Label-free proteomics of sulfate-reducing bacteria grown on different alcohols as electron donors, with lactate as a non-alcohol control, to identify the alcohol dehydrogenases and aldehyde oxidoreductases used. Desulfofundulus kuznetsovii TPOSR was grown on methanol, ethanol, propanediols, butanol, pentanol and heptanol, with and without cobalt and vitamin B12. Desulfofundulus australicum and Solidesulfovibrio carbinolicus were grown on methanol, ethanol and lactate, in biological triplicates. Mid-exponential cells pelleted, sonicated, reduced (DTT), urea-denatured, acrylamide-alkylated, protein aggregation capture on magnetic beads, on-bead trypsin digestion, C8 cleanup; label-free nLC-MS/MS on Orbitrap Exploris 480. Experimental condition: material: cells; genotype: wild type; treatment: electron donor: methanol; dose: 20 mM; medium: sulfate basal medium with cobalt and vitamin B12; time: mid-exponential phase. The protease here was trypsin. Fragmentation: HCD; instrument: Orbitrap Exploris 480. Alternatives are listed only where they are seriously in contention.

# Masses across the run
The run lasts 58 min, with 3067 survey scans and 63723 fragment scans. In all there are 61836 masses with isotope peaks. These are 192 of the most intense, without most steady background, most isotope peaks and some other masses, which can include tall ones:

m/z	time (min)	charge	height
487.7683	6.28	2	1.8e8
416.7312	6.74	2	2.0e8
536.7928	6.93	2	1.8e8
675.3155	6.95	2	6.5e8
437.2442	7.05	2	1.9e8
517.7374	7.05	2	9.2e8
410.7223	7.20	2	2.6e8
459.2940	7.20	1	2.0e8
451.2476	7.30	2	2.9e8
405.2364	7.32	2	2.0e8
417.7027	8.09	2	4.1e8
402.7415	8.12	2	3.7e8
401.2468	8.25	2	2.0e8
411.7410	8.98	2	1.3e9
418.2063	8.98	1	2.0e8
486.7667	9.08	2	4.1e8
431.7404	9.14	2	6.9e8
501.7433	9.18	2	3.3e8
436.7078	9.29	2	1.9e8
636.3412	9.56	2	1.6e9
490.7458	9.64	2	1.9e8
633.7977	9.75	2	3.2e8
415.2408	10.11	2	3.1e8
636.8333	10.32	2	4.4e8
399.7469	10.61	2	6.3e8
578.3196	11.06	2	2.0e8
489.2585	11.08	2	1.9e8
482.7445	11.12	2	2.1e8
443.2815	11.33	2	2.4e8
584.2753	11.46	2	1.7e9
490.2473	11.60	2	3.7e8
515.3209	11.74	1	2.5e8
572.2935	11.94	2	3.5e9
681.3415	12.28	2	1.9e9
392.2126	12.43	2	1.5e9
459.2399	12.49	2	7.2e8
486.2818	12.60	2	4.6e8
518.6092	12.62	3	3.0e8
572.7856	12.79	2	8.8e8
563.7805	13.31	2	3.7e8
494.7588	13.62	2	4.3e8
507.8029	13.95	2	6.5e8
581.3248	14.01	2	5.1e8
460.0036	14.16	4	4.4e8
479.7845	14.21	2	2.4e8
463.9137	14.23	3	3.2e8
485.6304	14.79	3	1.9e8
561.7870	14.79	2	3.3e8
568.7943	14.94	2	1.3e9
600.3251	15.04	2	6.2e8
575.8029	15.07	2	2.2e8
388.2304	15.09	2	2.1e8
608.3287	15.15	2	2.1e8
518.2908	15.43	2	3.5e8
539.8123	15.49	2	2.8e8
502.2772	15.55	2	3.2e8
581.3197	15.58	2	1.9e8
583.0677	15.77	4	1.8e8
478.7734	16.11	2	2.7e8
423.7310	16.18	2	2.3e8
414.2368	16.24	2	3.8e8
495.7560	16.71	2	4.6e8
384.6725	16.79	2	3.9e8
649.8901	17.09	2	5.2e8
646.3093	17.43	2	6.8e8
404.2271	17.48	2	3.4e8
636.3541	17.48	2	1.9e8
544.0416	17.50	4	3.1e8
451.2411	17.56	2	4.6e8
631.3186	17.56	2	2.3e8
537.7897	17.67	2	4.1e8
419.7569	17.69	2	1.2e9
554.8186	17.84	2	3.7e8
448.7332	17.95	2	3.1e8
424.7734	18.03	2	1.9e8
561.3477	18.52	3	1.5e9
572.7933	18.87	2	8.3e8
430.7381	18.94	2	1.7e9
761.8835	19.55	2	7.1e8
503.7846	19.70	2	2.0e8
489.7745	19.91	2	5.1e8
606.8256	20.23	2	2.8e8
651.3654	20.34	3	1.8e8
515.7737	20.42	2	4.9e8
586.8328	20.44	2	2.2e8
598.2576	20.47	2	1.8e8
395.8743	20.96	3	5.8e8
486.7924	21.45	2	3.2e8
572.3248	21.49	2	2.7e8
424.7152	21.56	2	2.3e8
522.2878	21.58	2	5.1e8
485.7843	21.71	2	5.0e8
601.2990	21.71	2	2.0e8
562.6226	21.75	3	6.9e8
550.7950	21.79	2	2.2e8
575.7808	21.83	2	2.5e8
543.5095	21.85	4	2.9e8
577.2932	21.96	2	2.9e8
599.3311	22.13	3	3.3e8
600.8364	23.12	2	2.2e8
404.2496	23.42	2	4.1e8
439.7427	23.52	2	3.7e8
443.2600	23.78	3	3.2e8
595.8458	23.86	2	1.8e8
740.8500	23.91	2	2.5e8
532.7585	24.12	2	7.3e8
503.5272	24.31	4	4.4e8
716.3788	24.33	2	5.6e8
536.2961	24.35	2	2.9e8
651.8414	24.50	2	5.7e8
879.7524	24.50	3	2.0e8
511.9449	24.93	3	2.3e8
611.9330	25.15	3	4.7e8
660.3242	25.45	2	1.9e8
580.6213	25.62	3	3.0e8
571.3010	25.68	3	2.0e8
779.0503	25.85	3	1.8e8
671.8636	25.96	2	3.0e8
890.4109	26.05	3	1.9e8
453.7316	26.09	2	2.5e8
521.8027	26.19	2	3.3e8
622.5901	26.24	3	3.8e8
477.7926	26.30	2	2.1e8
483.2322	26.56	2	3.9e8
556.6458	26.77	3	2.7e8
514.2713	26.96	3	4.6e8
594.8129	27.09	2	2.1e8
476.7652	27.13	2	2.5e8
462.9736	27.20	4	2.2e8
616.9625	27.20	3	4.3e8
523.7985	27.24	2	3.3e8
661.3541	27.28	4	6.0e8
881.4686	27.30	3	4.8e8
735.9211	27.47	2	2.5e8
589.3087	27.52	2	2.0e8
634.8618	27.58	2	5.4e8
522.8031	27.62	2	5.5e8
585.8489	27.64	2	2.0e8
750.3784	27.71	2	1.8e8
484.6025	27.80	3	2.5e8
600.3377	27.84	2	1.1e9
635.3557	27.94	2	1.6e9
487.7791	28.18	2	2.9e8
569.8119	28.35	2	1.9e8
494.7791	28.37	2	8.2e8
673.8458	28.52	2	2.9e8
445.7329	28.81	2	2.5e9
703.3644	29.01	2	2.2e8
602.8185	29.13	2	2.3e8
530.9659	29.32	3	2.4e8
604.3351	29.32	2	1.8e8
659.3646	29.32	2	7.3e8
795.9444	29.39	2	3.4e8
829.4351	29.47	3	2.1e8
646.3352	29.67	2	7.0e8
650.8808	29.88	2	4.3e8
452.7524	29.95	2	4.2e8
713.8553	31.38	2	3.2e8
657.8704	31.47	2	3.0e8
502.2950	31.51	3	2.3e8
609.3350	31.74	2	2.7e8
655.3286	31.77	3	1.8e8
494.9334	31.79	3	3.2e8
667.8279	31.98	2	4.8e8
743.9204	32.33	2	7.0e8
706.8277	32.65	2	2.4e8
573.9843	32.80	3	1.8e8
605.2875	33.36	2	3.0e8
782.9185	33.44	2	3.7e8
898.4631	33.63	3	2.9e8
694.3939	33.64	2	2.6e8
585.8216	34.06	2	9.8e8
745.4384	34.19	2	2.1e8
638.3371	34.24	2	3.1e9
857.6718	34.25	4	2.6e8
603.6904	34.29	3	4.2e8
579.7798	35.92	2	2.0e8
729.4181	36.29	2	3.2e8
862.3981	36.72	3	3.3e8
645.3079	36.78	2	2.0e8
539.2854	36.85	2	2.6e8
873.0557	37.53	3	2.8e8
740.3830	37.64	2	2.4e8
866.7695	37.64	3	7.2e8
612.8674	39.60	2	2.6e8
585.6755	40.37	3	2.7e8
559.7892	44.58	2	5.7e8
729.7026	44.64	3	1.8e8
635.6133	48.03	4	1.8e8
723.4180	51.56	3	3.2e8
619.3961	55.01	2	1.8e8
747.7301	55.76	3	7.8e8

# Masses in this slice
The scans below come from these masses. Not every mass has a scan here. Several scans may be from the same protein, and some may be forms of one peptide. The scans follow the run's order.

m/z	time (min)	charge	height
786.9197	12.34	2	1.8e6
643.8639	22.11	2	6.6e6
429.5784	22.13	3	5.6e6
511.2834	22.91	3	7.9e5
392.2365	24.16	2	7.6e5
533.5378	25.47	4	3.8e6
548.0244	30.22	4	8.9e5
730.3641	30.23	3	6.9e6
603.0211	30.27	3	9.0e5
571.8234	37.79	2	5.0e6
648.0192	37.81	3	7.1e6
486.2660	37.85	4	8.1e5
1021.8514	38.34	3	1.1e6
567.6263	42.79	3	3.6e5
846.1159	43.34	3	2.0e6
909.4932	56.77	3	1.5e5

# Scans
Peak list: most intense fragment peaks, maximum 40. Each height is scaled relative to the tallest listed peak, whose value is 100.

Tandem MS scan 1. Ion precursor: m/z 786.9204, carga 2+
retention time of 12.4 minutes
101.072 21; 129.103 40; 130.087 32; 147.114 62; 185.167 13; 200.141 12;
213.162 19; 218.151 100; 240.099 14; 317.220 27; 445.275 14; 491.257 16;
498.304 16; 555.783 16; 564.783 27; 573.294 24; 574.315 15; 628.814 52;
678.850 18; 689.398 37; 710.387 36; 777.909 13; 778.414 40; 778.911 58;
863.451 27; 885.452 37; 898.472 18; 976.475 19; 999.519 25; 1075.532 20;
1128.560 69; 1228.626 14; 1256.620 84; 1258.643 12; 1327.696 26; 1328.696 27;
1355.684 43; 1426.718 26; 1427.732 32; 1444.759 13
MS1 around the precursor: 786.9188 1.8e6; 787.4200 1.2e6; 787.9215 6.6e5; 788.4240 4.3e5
Top hit: LVERPDSTTEQVAK
Match confidence: 99%
Protein: HD family phosphohydrolase (C3Y92_04885, A0A4V0YQK4, Solidesulfovibrio carbinolicus)
Fragment annotation:
101.072 21 imm. Q; 129.103 40 y1-H2O; 130.087 32 y1-NH3; 147.114 62 y1; 185.167 13 a2; 200.141 12 y2-H2O;
213.162 19 b2; 218.151 100 y2; 240.099 14 unassigned; 317.220 27 y3; 445.275 14 y4; 491.257 16 b9-H2O 2+;
498.304 16 b4; 555.783 16 b10-H2O 2+; 564.783 27 b10 2+; 573.294 24 unassigned; 574.315 15 y5; 628.814 52 b11 2+;
678.850 18 unassigned; 689.398 37 unassigned; 710.387 36 b6; 777.909 13 precursor-H2O 2+; 778.414 40 precursor-NH3 2+; 778.911 58 precursor-NH3 2+ isotope;
863.451 27 y8; 885.452 37 unassigned; 898.472 18 b8; 976.475 19 unassigned; 999.519 25 b9; 1075.532 20 y10;
1128.560 69 b10; 1228.626 14 a11; 1256.620 84 b11; 1258.643 12 unassigned; 1327.696 26 a12; 1328.696 27 a12 isotope;
1355.684 43 b12; 1426.718 26 b13; 1427.732 32 b13 isotope; 1444.759 13 unassigned

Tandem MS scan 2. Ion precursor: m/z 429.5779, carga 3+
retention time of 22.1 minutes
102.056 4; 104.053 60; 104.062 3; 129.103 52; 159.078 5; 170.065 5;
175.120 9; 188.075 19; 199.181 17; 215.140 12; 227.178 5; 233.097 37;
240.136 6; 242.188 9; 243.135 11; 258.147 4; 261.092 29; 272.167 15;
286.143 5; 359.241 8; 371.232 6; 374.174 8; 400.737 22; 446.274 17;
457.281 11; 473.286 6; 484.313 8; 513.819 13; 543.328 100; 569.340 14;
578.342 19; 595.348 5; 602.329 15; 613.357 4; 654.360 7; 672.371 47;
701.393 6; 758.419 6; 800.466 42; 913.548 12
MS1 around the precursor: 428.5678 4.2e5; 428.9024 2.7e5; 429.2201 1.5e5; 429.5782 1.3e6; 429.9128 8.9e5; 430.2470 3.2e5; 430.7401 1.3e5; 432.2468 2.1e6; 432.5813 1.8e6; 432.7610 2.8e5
Top hit: MEIIKEPSALR
Match confidence: 99%
Protein: Pantothenate synthetase (panC, A0A4P6HHX6, Solidesulfovibrio carbinolicus)
Fragment annotation:
102.056 4 imm. E; 104.053 60 imm. M; 104.062 3 unassigned; 129.103 52 unassigned; 159.078 5 int. SA; 170.065 5 unassigned;
175.120 9 y1; 188.075 19 unassigned; 199.181 17 int. II-CO; 215.140 12 int. EI-CO; 227.178 5 int. II; 233.097 37 a2;
240.136 6 int. KE-H2O; 242.188 9 int. IK; 243.135 11 int. EI; 258.147 4 int. KE; 261.092 29 b2; 272.167 15 y5 2+;
286.143 5 unassigned; 359.241 8 y3; 371.232 6 int. IKE; 374.174 8 b3; 400.737 22 y7 2+; 446.274 17 y4;
457.281 11 y8 2+; 473.286 6 unassigned; 484.313 8 int. EIIK; 513.819 13 y9 2+; 543.328 100 y5; 569.340 14 y10-H2O 2+;
578.342 19 y10 2+; 595.348 5 unassigned; 602.329 15 unassigned; 613.357 4 unassigned; 654.360 7 y6-H2O; 672.371 47 y6;
701.393 6 unassigned; 758.419 6 unassigned; 800.466 42 y7; 913.548 12 y8

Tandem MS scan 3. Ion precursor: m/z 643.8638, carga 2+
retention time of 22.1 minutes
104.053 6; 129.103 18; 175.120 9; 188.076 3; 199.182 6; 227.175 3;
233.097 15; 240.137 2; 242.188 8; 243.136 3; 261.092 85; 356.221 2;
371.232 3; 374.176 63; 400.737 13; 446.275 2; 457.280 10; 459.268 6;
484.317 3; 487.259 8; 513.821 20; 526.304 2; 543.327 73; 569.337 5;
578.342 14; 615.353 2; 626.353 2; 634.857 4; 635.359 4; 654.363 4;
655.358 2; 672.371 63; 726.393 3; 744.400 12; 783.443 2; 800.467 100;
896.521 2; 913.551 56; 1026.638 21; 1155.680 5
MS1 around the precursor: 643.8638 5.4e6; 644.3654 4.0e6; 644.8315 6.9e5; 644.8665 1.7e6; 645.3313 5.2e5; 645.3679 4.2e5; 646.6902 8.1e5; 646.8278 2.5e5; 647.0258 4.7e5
Same neutral mass as scan 2, in a different charge state and at about the same time. The peaks in common include that scan's y5, y6, y7, y7 2+, y8, y8 2+, y9 2+ and y10 2+.
Top hit: MEIIKEPSALR
Match confidence: 99%
Protein: Pantothenate synthetase (panC, A0A4P6HHX6, Solidesulfovibrio carbinolicus)
Fragment annotation:
104.053 6 imm. M; 129.103 18 unassigned; 175.120 9 y1; 188.076 3 unassigned; 199.182 6 int. II-CO; 227.175 3 int. II;
233.097 15 a2; 240.137 2 unassigned; 242.188 8 int. IK; 243.136 3 int. EI; 261.092 85 b2; 356.221 2 int. EII;
371.232 3 int. IKE; 374.176 63 b3; 400.737 13 y7 2+; 446.275 2 y4; 457.280 10 y8 2+; 459.268 6 a4;
484.317 3 int. EIIK; 487.259 8 b4; 513.821 20 y9 2+; 526.304 2 y5-NH3; 543.327 73 y5; 569.337 5 y10-H2O 2+;
578.342 14 y10 2+; 615.353 2 b5; 626.353 2 unassigned; 634.857 4 precursor-H2O 2+; 635.359 4 precursor-H2O 2+ isotope; 654.363 4 y6-H2O;
655.358 2 unassigned; 672.371 63 y6; 726.393 3 b6-H2O; 744.400 12 b6; 783.443 2 y7-NH3; 800.467 100 y7;
896.521 2 y8-NH3; 913.551 56 y8; 1026.638 21 y9; 1155.680 5 y10

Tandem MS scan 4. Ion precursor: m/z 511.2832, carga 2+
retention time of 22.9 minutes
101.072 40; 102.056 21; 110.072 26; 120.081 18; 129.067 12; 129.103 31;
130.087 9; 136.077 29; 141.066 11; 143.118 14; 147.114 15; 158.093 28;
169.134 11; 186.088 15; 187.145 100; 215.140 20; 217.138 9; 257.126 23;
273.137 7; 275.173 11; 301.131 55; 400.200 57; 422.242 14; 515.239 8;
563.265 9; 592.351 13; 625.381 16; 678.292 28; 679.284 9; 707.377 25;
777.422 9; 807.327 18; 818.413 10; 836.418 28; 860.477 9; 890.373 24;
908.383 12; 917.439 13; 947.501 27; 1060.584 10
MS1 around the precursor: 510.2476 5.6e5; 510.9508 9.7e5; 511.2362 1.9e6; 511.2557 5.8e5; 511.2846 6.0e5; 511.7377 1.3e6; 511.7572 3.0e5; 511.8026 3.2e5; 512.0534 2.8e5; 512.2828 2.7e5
Top hit: unidentified

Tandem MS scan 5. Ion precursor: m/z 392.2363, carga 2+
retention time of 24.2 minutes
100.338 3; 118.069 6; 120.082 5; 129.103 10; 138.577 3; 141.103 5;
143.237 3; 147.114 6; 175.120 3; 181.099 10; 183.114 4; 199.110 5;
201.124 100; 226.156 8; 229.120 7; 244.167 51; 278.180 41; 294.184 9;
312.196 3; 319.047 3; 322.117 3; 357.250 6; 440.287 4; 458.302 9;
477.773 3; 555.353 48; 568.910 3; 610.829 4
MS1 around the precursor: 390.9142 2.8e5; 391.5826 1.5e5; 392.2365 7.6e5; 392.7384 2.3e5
Top hit: DLPTLPK
Match confidence: 99%
Protein: HD family phosphohydrolase (C3Y92_04885, A0A4V0YQK4, Solidesulfovibrio carbinolicus)
Fragment annotation:
100.338 3 unassigned; 118.069 6 unassigned; 120.082 5 unassigned; 129.103 10 y1-H2O; 138.577 3 unassigned; 141.103 5 unassigned;
143.237 3 unassigned; 147.114 6 y1; 175.120 3 unassigned; 181.099 10 int. PT-H2O; 183.114 4 unassigned; 199.110 5 int. PT;
201.124 100 a2; 226.156 8 y2-H2O; 229.120 7 b2; 244.167 51 y2; 278.180 41 y5 2+; 294.184 9 int. LPT-H2O;
312.196 3 int. LPT; 319.047 3 unassigned; 322.117 3 unassigned; 357.250 6 y3; 440.287 4 y4-H2O; 458.302 9 y4;
477.773 3 unassigned; 555.353 48 y5; 568.910 3 unassigned; 610.829 4 unassigned

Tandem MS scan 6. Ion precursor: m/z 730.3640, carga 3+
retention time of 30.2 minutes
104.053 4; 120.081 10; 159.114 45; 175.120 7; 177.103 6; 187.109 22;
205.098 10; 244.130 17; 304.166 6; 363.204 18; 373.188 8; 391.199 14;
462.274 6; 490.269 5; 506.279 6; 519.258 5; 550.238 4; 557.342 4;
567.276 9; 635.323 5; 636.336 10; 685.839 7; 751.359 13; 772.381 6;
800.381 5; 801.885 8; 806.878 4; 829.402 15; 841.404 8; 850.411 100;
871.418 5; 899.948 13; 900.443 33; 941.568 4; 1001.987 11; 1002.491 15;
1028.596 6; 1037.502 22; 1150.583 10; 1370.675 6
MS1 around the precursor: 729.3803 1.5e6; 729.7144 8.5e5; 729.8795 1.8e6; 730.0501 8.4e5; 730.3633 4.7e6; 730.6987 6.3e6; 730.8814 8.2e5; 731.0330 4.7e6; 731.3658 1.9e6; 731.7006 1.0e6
Top hit: SVGFVPTMGYLHAGHESLMR
Match confidence: 99%
Protein: Pantothenate synthetase (panC, A0A4P6HHX6, Solidesulfovibrio carbinolicus)
Fragment annotation:
104.053 4 imm. M; 120.081 10 imm. F; 159.114 45 a2; 175.120 7 y1; 177.103 6 int. GF-CO; 187.109 22 b2;
205.098 10 int. GF; 244.130 17 b3; 304.166 6 int. VGF; 363.204 18 a4; 373.188 8 b4-H2O; 391.199 14 b4;
462.274 6 a5; 490.269 5 b5; 506.279 6 y4; 519.258 5 y9 2+; 550.238 4 int. PTMGY; 557.342 4 unassigned;
567.276 9 unassigned; 635.323 5 y5; 636.336 10 unassigned; 685.839 7 y12 2+; 751.359 13 y13 2+; 772.381 6 y6;
800.381 5 unassigned; 801.885 8 y14 2+; 806.878 4 unassigned; 829.402 15 y7; 841.404 8 y15-H2O 2+; 850.411 100 y15 2+;
871.418 5 unassigned; 899.948 13 y16 2+; 900.443 33 y8; 941.568 4 unassigned; 1001.987 11 y18 2+; 1002.491 15 y18 2+ isotope;
1028.596 6 unassigned; 1037.502 22 y9; 1150.583 10 y10; 1370.675 6 y12

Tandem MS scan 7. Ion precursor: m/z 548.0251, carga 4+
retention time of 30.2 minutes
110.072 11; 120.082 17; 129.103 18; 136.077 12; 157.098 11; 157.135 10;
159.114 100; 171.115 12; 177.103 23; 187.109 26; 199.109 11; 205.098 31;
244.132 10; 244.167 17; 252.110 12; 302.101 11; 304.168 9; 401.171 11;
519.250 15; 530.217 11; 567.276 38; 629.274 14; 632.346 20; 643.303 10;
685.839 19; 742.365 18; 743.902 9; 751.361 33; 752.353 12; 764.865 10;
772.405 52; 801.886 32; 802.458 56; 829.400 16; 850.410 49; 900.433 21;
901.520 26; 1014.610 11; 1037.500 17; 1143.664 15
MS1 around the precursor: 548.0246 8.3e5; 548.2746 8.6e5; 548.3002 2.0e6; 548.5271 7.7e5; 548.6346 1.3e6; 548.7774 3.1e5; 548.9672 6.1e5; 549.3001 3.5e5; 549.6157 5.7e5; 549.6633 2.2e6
The same neutral mass as scan 6, at another charge and at about the same time. Recurring here: scan 6's y7, y8, y9, y9 2+, y12 2+, y13 2+, y14 2+ and y15 2+.
Top hit: SVGFVPTMGYLHAGHESLMR
Match confidence: 90%
Protein: Pantothenate synthetase (panC, A0A4P6HHX6, Solidesulfovibrio carbinolicus)
Fragment annotation:
110.072 11 imm. H; 120.082 17 imm. F; 129.103 18 int. VG-CO; 136.077 12 imm. Y; 157.098 11 int. VG; 157.135 10 unassigned;
159.114 100 a2; 171.115 12 int. PT-CO; 177.103 23 int. GF-CO; 187.109 26 b2; 199.109 11 int. PT; 205.098 31 int. GF;
244.132 10 b3; 244.167 17 unassigned; 252.110 12 unassigned; 302.101 11 unassigned; 304.168 9 int. VGF; 401.171 11 unassigned;
519.250 15 y9 2+; 530.217 11 unassigned; 567.276 38 y15 3+; 629.274 14 unassigned; 632.346 20 unassigned; 643.303 10 unassigned;
685.839 19 y12 2+; 742.365 18 y13-H2O 2+; 743.902 9 unassigned; 751.361 33 y13 2+; 752.353 12 unassigned; 764.865 10 unassigned;
772.405 52 unassigned; 801.886 32 y14 2+; 802.458 56 unassigned; 829.400 16 y7; 850.410 49 y15 2+; 900.433 21 y8;
901.520 26 unassigned; 1014.610 11 unassigned; 1037.500 17 y9; 1143.664 15 unassigned

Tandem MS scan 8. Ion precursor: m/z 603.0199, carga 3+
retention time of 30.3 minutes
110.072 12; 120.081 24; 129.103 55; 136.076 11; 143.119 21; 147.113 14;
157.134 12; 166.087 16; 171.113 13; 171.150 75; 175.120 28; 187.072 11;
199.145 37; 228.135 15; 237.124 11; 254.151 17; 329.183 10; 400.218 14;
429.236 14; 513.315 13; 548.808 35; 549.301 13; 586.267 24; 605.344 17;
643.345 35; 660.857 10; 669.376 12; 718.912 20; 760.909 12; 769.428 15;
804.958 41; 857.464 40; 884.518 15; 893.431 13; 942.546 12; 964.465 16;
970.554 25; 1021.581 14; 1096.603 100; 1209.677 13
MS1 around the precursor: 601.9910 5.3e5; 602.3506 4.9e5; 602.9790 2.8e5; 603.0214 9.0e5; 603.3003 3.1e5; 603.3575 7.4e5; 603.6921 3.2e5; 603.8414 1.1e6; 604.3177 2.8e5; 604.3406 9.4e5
Top hit: VVATVQLPDLKPEIER
Match confidence: 99%
Protein: HD family phosphohydrolase (C3Y92_04885, A0A4V0YQK4, Solidesulfovibrio carbinolicus)
Fragment annotation:
110.072 12 unassigned; 120.081 24 unassigned; 129.103 55 unassigned; 136.076 11 unassigned; 143.119 21 int. VA-CO; 147.113 14 unassigned;
157.134 12 unassigned; 166.087 16 unassigned; 171.113 13 int. VA; 171.150 75 a2; 175.120 28 y1; 187.072 11 unassigned;
199.145 37 b2; 228.135 15 int. VQ; 237.124 11 unassigned; 254.151 17 unassigned; 329.183 10 int. TVQ; 400.218 14 y3-NH3;
429.236 14 unassigned; 513.315 13 unassigned; 548.808 35 y9 2+; 549.301 13 unassigned; 586.267 24 unassigned; 605.344 17 y10 2+;
643.345 35 y5; 660.857 10 y11-NH3 2+; 669.376 12 y11 2+; 718.912 20 y12 2+; 760.909 12 y13-NH3 2+; 769.428 15 y13 2+;
804.958 41 y14 2+; 857.464 40 unassigned; 884.518 15 y7; 893.431 13 unassigned; 942.546 12 unassigned; 964.465 16 unassigned;
970.554 25 unassigned; 1021.581 14 unassigned; 1096.603 100 y9; 1209.677 13 y10

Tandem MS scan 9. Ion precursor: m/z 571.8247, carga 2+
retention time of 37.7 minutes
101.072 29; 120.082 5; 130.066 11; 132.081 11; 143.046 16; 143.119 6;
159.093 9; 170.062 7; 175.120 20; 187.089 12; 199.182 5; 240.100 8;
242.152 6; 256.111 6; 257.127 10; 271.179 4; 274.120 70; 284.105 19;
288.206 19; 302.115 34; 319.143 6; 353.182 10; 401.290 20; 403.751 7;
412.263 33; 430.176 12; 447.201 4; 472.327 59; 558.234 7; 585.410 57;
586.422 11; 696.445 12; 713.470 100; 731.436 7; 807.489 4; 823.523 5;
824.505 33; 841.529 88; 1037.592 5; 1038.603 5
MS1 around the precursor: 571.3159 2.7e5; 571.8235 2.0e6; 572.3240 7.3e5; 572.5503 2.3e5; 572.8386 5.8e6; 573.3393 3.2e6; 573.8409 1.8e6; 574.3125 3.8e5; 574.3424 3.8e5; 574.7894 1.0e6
Top hit: DWQQLAILR
Match confidence: 99%
Protein: Pantothenate synthetase (panC, A0A4P6HHX6, Solidesulfovibrio carbinolicus)
Fragment annotation:
101.072 29 imm. Q; 120.082 5 unassigned; 130.066 11 unassigned; 132.081 11 unassigned; 143.046 16 unassigned; 143.119 6 unassigned;
159.093 9 imm. W; 170.062 7 unassigned; 175.120 20 y1; 187.089 12 unassigned; 199.182 5 unassigned; 240.100 8 unassigned;
242.152 6 int. QL; 256.111 6 unassigned; 257.127 10 int. QQ; 271.179 4 y2-NH3; 274.120 70 a2; 284.105 19 b2-H2O;
288.206 19 y2; 302.115 34 b2; 319.143 6 unassigned; 353.182 10 unassigned; 401.290 20 y3; 403.751 7 unassigned;
412.263 33 unassigned; 430.176 12 b3; 447.201 4 unassigned; 472.327 59 y4; 558.234 7 b4; 585.410 57 y5;
586.422 11 unassigned; 696.445 12 y6-NH3; 713.470 100 y6; 731.436 7 unassigned; 807.489 4 unassigned; 823.523 5 unassigned;
824.505 33 y7-NH3; 841.529 88 y7; 1037.592 5 unassigned; 1038.603 5 unassigned

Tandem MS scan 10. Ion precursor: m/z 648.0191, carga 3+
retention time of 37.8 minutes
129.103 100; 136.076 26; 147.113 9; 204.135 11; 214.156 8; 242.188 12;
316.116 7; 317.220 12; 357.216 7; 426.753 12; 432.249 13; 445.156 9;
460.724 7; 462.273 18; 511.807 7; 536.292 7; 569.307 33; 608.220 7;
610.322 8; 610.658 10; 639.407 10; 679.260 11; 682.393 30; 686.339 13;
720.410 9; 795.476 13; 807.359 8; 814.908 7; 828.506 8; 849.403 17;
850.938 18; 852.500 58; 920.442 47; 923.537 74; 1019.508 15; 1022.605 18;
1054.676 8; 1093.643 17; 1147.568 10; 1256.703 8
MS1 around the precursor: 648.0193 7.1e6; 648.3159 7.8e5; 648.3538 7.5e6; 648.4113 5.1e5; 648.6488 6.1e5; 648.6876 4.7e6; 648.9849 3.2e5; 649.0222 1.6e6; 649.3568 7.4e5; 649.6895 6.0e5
Top hit: LKDAEEYAVAGLLHDLGK
Match confidence: 99%
Protein: HD family phosphohydrolase (C3Y92_04885, A0A4V0YQK4, Solidesulfovibrio carbinolicus)
Fragment annotation:
129.103 100 y1-H2O; 136.076 26 imm. Y; 147.113 9 y1; 204.135 11 y2; 214.156 8 unassigned; 242.188 12 b2;
316.116 7 int. DAE; 317.220 12 y3; 357.216 7 b3; 426.753 12 y8 2+; 432.249 13 y4; 445.156 9 int. DAEE;
460.724 7 b8 2+; 462.273 18 y9 2+; 511.807 7 y10 2+; 536.292 7 unassigned; 569.307 33 y5; 608.220 7 unassigned;
610.322 8 y17 3+; 610.658 10 y17 3+ isotope; 639.407 10 unassigned; 679.260 11 unassigned; 682.393 30 y6; 686.339 13 b6;
720.410 9 unassigned; 795.476 13 y7; 807.359 8 unassigned; 814.908 7 unassigned; 828.506 8 unassigned; 849.403 17 b7;
850.938 18 y16 2+; 852.500 58 y8; 920.442 47 b8; 923.537 74 y9; 1019.508 15 b9; 1022.605 18 y10;
1054.676 8 unassigned; 1093.643 17 y11; 1147.568 10 b11; 1256.703 8 y12

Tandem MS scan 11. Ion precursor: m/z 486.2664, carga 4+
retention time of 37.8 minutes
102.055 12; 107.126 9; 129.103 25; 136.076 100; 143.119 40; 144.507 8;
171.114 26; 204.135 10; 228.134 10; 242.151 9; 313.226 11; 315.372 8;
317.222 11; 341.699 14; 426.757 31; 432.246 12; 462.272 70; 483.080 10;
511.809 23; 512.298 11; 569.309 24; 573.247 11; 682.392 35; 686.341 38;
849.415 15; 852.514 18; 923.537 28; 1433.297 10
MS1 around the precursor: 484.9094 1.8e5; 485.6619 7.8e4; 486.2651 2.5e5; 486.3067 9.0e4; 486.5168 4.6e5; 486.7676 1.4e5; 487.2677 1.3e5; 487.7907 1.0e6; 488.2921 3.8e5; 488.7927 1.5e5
The same neutral mass as scan 10, at another charge and at about the same time. Recurring here: that scan's y4, y5, y6, y8, y8 2+, y9, y9 2+ and y10 2+.
Top hit: LKDAEEYAVAGLLHDLGK
Match confidence: 99%
Protein: HD family phosphohydrolase (C3Y92_04885, A0A4V0YQK4, Solidesulfovibrio carbinolicus)
Fragment annotation:
102.055 12 imm. E; 107.126 9 unassigned; 129.103 25 y1-H2O; 136.076 100 imm. Y; 143.119 40 int. AV-CO; 144.507 8 unassigned;
171.114 26 int. AV; 204.135 10 y2; 228.134 10 y6 3+; 242.151 9 int. AVA; 313.226 11 unassigned; 315.372 8 unassigned;
317.222 11 y3; 341.699 14 y6 2+; 426.757 31 y8 2+; 432.246 12 y4; 462.272 70 y9 2+; 483.080 10 unassigned;
511.809 23 y10 2+; 512.298 11 unassigned; 569.309 24 y5; 573.247 11 unassigned; 682.392 35 y6; 686.341 38 b6;
849.415 15 b7; 852.514 18 y8; 923.537 28 y9; 1433.297 10 unassigned

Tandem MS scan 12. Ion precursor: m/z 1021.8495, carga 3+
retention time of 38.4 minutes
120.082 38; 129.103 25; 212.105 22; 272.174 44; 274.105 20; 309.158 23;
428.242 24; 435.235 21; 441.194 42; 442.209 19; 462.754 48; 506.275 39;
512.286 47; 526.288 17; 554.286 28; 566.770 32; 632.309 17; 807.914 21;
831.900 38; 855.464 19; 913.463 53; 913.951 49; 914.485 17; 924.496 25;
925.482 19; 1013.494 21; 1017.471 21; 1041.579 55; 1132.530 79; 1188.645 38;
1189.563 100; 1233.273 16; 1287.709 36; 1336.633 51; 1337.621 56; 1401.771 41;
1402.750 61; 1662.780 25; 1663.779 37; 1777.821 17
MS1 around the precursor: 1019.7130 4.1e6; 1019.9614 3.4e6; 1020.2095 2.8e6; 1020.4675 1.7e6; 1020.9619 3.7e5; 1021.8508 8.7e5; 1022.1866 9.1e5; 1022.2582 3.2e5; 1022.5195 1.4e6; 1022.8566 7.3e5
Top hit: QRAETVVASVFVNPTQFGPGEDLDAYPR
Match confidence: 90%
Protein: Pantothenate synthetase (panC, A0A4P6HHX6, Solidesulfovibrio carbinolicus)
Fragment annotation:
120.082 38 imm. F; 129.103 25 unassigned; 212.105 22 int. NP; 272.174 44 y2; 274.105 20 unassigned; 309.158 23 unassigned;
428.242 24 b8 2+; 435.235 21 y3; 441.194 42 unassigned; 442.209 19 unassigned; 462.754 48 b9-H2O 2+; 506.275 39 y4;
512.286 47 b10-H2O 2+; 526.288 17 unassigned; 554.286 28 unassigned; 566.770 32 y10 2+; 632.309 17 unassigned; 807.914 21 unassigned;
831.900 38 y15 2+; 855.464 19 b8; 913.463 53 unassigned; 913.951 49 unassigned; 914.485 17 unassigned; 924.496 25 b9-H2O;
925.482 19 b9-NH3; 1013.494 21 unassigned; 1017.471 21 y9-H2O; 1041.579 55 b10; 1132.530 79 y10; 1188.645 38 b11;
1189.563 100 y11; 1233.273 16 unassigned; 1287.709 36 b12; 1336.633 51 y12; 1337.621 56 unassigned; 1401.771 41 b13;
1402.750 61 unassigned; 1662.780 25 y15; 1663.779 37 y15 isotope; 1777.821 17 unassigned

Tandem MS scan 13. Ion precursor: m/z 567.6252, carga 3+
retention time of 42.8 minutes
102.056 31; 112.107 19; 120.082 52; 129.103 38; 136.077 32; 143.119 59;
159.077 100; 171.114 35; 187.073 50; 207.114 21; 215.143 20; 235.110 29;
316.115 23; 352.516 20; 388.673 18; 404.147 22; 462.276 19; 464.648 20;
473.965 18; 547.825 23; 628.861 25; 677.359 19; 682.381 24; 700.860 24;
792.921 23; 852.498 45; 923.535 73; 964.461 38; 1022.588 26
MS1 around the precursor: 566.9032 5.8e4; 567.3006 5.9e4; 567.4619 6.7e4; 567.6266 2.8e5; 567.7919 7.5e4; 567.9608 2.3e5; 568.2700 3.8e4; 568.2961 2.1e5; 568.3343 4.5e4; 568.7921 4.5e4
Compared with scan 10, this peptide measures about 241.18 Da lighter. Shared peaks include scan 10's y6, y8, y9, y9 2+ and y10.
Top hit: DAEEYAVAGLLHDLGK
Match confidence: 90%
Protein: HD family phosphohydrolase (C3Y92_04885, A0A4V0YQK4, Solidesulfovibrio carbinolicus)
Fragment annotation:
102.056 31 imm. E; 112.107 19 unassigned; 120.082 52 unassigned; 129.103 38 y1-H2O; 136.077 32 imm. Y; 143.119 59 int. AV-CO;
159.077 100 a2; 171.114 35 int. AV; 187.073 50 b2; 207.114 21 int. YA-CO; 215.143 20 unassigned; 235.110 29 int. YA;
316.115 23 b3; 352.516 20 unassigned; 388.673 18 unassigned; 404.147 22 unassigned; 462.276 19 y9 2+; 464.648 20 unassigned;
473.965 18 unassigned; 547.825 23 unassigned; 628.861 25 y12 2+; 677.359 19 unassigned; 682.381 24 y6; 700.860 24 unassigned;
792.921 23 unassigned; 852.498 45 y8; 923.535 73 y9; 964.461 38 unassigned; 1022.588 26 y10

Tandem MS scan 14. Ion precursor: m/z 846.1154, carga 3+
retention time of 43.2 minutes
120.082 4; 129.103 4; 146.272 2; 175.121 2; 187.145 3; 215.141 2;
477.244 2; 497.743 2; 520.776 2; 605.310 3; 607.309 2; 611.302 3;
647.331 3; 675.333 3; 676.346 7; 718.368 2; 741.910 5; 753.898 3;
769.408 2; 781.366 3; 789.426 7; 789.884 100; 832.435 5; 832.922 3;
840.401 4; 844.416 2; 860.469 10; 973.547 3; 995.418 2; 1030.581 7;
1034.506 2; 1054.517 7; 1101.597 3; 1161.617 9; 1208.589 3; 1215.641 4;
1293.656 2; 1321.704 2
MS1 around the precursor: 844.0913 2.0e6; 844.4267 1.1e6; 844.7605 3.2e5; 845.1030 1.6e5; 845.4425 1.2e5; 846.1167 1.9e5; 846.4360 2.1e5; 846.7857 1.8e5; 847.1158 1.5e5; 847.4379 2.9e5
Top hit: LTPEEREQAPGINAGLALAEAMVR
Match confidence: 99%
Protein: Pantothenate synthetase (panC, A0A4P6HHX6, Solidesulfovibrio carbinolicus)
Fragment annotation:
120.082 4 unassigned; 129.103 4 unassigned; 146.272 2 unassigned; 175.121 2 y1; 187.145 3 a2; 215.141 2 b2;
477.244 2 unassigned; 497.743 2 unassigned; 520.776 2 unassigned; 605.310 3 y5; 607.309 2 unassigned; 611.302 3 unassigned;
647.331 3 unassigned; 675.333 3 unassigned; 676.346 7 y6; 718.368 2 b13 2+; 741.910 5 y15 2+; 753.898 3 unassigned;
769.408 2 unassigned; 781.366 3 unassigned; 789.426 7 y7; 789.884 100 unassigned; 832.435 5 y17-H2O 2+; 832.922 3 unassigned;
840.401 4 unassigned; 844.416 2 unassigned; 860.469 10 y8; 973.547 3 y9; 995.418 2 unassigned; 1030.581 7 y10;
1034.506 2 unassigned; 1054.517 7 b9; 1101.597 3 y11; 1161.617 9 y22 2+; 1208.589 3 b11; 1215.641 4 y12;
1293.656 2 unassigned; 1321.704 2 unassigned

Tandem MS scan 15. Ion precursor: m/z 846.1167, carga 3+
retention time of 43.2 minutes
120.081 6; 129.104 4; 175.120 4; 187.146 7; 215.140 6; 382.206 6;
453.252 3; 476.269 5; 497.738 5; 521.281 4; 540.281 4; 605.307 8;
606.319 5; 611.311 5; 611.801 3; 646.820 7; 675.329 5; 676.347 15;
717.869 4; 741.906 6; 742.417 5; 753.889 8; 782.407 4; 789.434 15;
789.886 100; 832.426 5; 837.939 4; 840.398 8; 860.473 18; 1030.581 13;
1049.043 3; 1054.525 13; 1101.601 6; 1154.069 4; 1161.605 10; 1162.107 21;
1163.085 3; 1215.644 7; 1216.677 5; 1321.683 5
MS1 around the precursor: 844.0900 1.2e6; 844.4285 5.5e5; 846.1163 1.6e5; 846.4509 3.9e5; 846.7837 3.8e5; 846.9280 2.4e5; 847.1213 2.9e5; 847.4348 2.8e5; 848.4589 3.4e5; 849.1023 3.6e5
Same precursor as scan 14 and at about the same time. Recurring here: scan 14's y6, y7, y8, y10, y11, y12, y15 2+ and y22 2+.
Top hit: LTPEEREQAPGINAGLALAEAMVR
Match confidence: 99%
Protein: Pantothenate synthetase (panC, A0A4P6HHX6, Solidesulfovibrio carbinolicus)
Fragment annotation:
120.081 6 unassigned; 129.104 4 unassigned; 175.120 4 y1; 187.146 7 a2; 215.140 6 b2; 382.206 6 unassigned;
453.252 3 unassigned; 476.269 5 y4; 497.738 5 unassigned; 521.281 4 unassigned; 540.281 4 unassigned; 605.307 8 y5;
606.319 5 unassigned; 611.311 5 unassigned; 611.801 3 unassigned; 646.820 7 unassigned; 675.329 5 unassigned; 676.347 15 y6;
717.869 4 unassigned; 741.906 6 y15 2+; 742.417 5 unassigned; 753.889 8 b14 2+; 782.407 4 b15 2+; 789.434 15 y7;
789.886 100 unassigned; 832.426 5 unassigned; 837.939 4 unassigned; 840.398 8 unassigned; 860.473 18 y8; 1030.581 13 y10;
1049.043 3 unassigned; 1054.525 13 b9; 1101.601 6 y11; 1154.069 4 unassigned; 1161.605 10 y22 2+; 1162.107 21 y22 2+ isotope;
1163.085 3 unassigned; 1215.644 7 y12; 1216.677 5 unassigned; 1321.683 5 b12

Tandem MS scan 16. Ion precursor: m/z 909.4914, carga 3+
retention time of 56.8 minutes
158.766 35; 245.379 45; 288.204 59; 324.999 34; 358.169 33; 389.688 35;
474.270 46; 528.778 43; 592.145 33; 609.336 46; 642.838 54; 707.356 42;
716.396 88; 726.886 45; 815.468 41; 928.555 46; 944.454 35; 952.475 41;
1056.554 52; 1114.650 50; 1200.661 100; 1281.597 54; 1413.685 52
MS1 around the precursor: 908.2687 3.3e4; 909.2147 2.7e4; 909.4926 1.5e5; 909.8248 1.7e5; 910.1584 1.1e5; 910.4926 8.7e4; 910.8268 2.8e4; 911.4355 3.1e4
Top hit: IRPADFENLLDELSGQLVELADLR
Match confidence: 90%
Protein: HD family phosphohydrolase (C3Y92_04885, A0A4V0YQK4, Solidesulfovibrio carbinolicus)
Fragment annotation:
158.766 35 unassigned; 245.379 45 unassigned; 288.204 59 y2; 324.999 34 unassigned; 358.169 33 unassigned; 389.688 35 unassigned;
474.270 46 y4; 528.778 43 b9 2+; 592.145 33 unassigned; 609.336 46 unassigned; 642.838 54 b11 2+; 707.356 42 b12 2+;
716.396 88 y6; 726.886 45 unassigned; 815.468 41 y7; 928.555 46 y8; 944.454 35 unassigned; 952.475 41 unassigned;
1056.554 52 b9; 1114.650 50 unassigned; 1200.661 100 y11; 1281.597 54 unassigned; 1413.685 52 unassigned

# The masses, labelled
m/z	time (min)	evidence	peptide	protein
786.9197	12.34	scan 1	LVERPDSTTEQVAK	HD family phosphohydrolase (A0A4V0YQK4)
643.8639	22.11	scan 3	MEIIKEPSALR	panC
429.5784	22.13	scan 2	MEIIKEPSALR	panC
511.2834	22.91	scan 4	unknown	-
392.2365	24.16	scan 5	DLPTLPK	HD family phosphohydrolase (A0A4V0YQK4)
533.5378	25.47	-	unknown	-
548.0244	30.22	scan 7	SVGFVPTMGYLHAGHESLMR	panC
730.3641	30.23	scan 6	SVGFVPTMGYLHAGHESLMR	panC
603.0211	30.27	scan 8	VVATVQLPDLKPEIER	HD family phosphohydrolase (A0A4V0YQK4)
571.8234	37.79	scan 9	DWQQLAILR	panC
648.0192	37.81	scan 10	LKDAEEYAVAGLLHDLGK	HD family phosphohydrolase (A0A4V0YQK4)
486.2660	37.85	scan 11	LKDAEEYAVAGLLHDLGK	HD family phosphohydrolase (A0A4V0YQK4)
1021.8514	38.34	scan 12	QRAETVVASVFVNPTQFGPGEDLDAYPR	panC
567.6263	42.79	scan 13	DAEEYAVAGLLHDLGK	HD family phosphohydrolase (A0A4V0YQK4)
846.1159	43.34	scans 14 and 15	LTPEEREQAPGINAGLALAEAMVR	panC
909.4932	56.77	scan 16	IRPADFENLLDELSGQLVELADLR	HD family phosphohydrolase (A0A4V0YQK4)

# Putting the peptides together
- Scans 1, 5, 8, 10, 11, 13 and 16: 6 peptides of HD family phosphohydrolase (C3Y92_04885, A0A4V0YQK4, Solidesulfovibrio carbinolicus). These scans cover residues 18-24, 32-45, 127-160 and 254-277 of its 279 residues.
- Scans 2, 3, 6, 7, 9, 12, 14 and 15: 5 peptides of Pantothenate synthetase (panC, A0A4P6HHX6, Solidesulfovibrio carbinolicus). These scans cover residues 1-11, 23-42, 46-73, 150-158 and 191-214 of its 285 residues.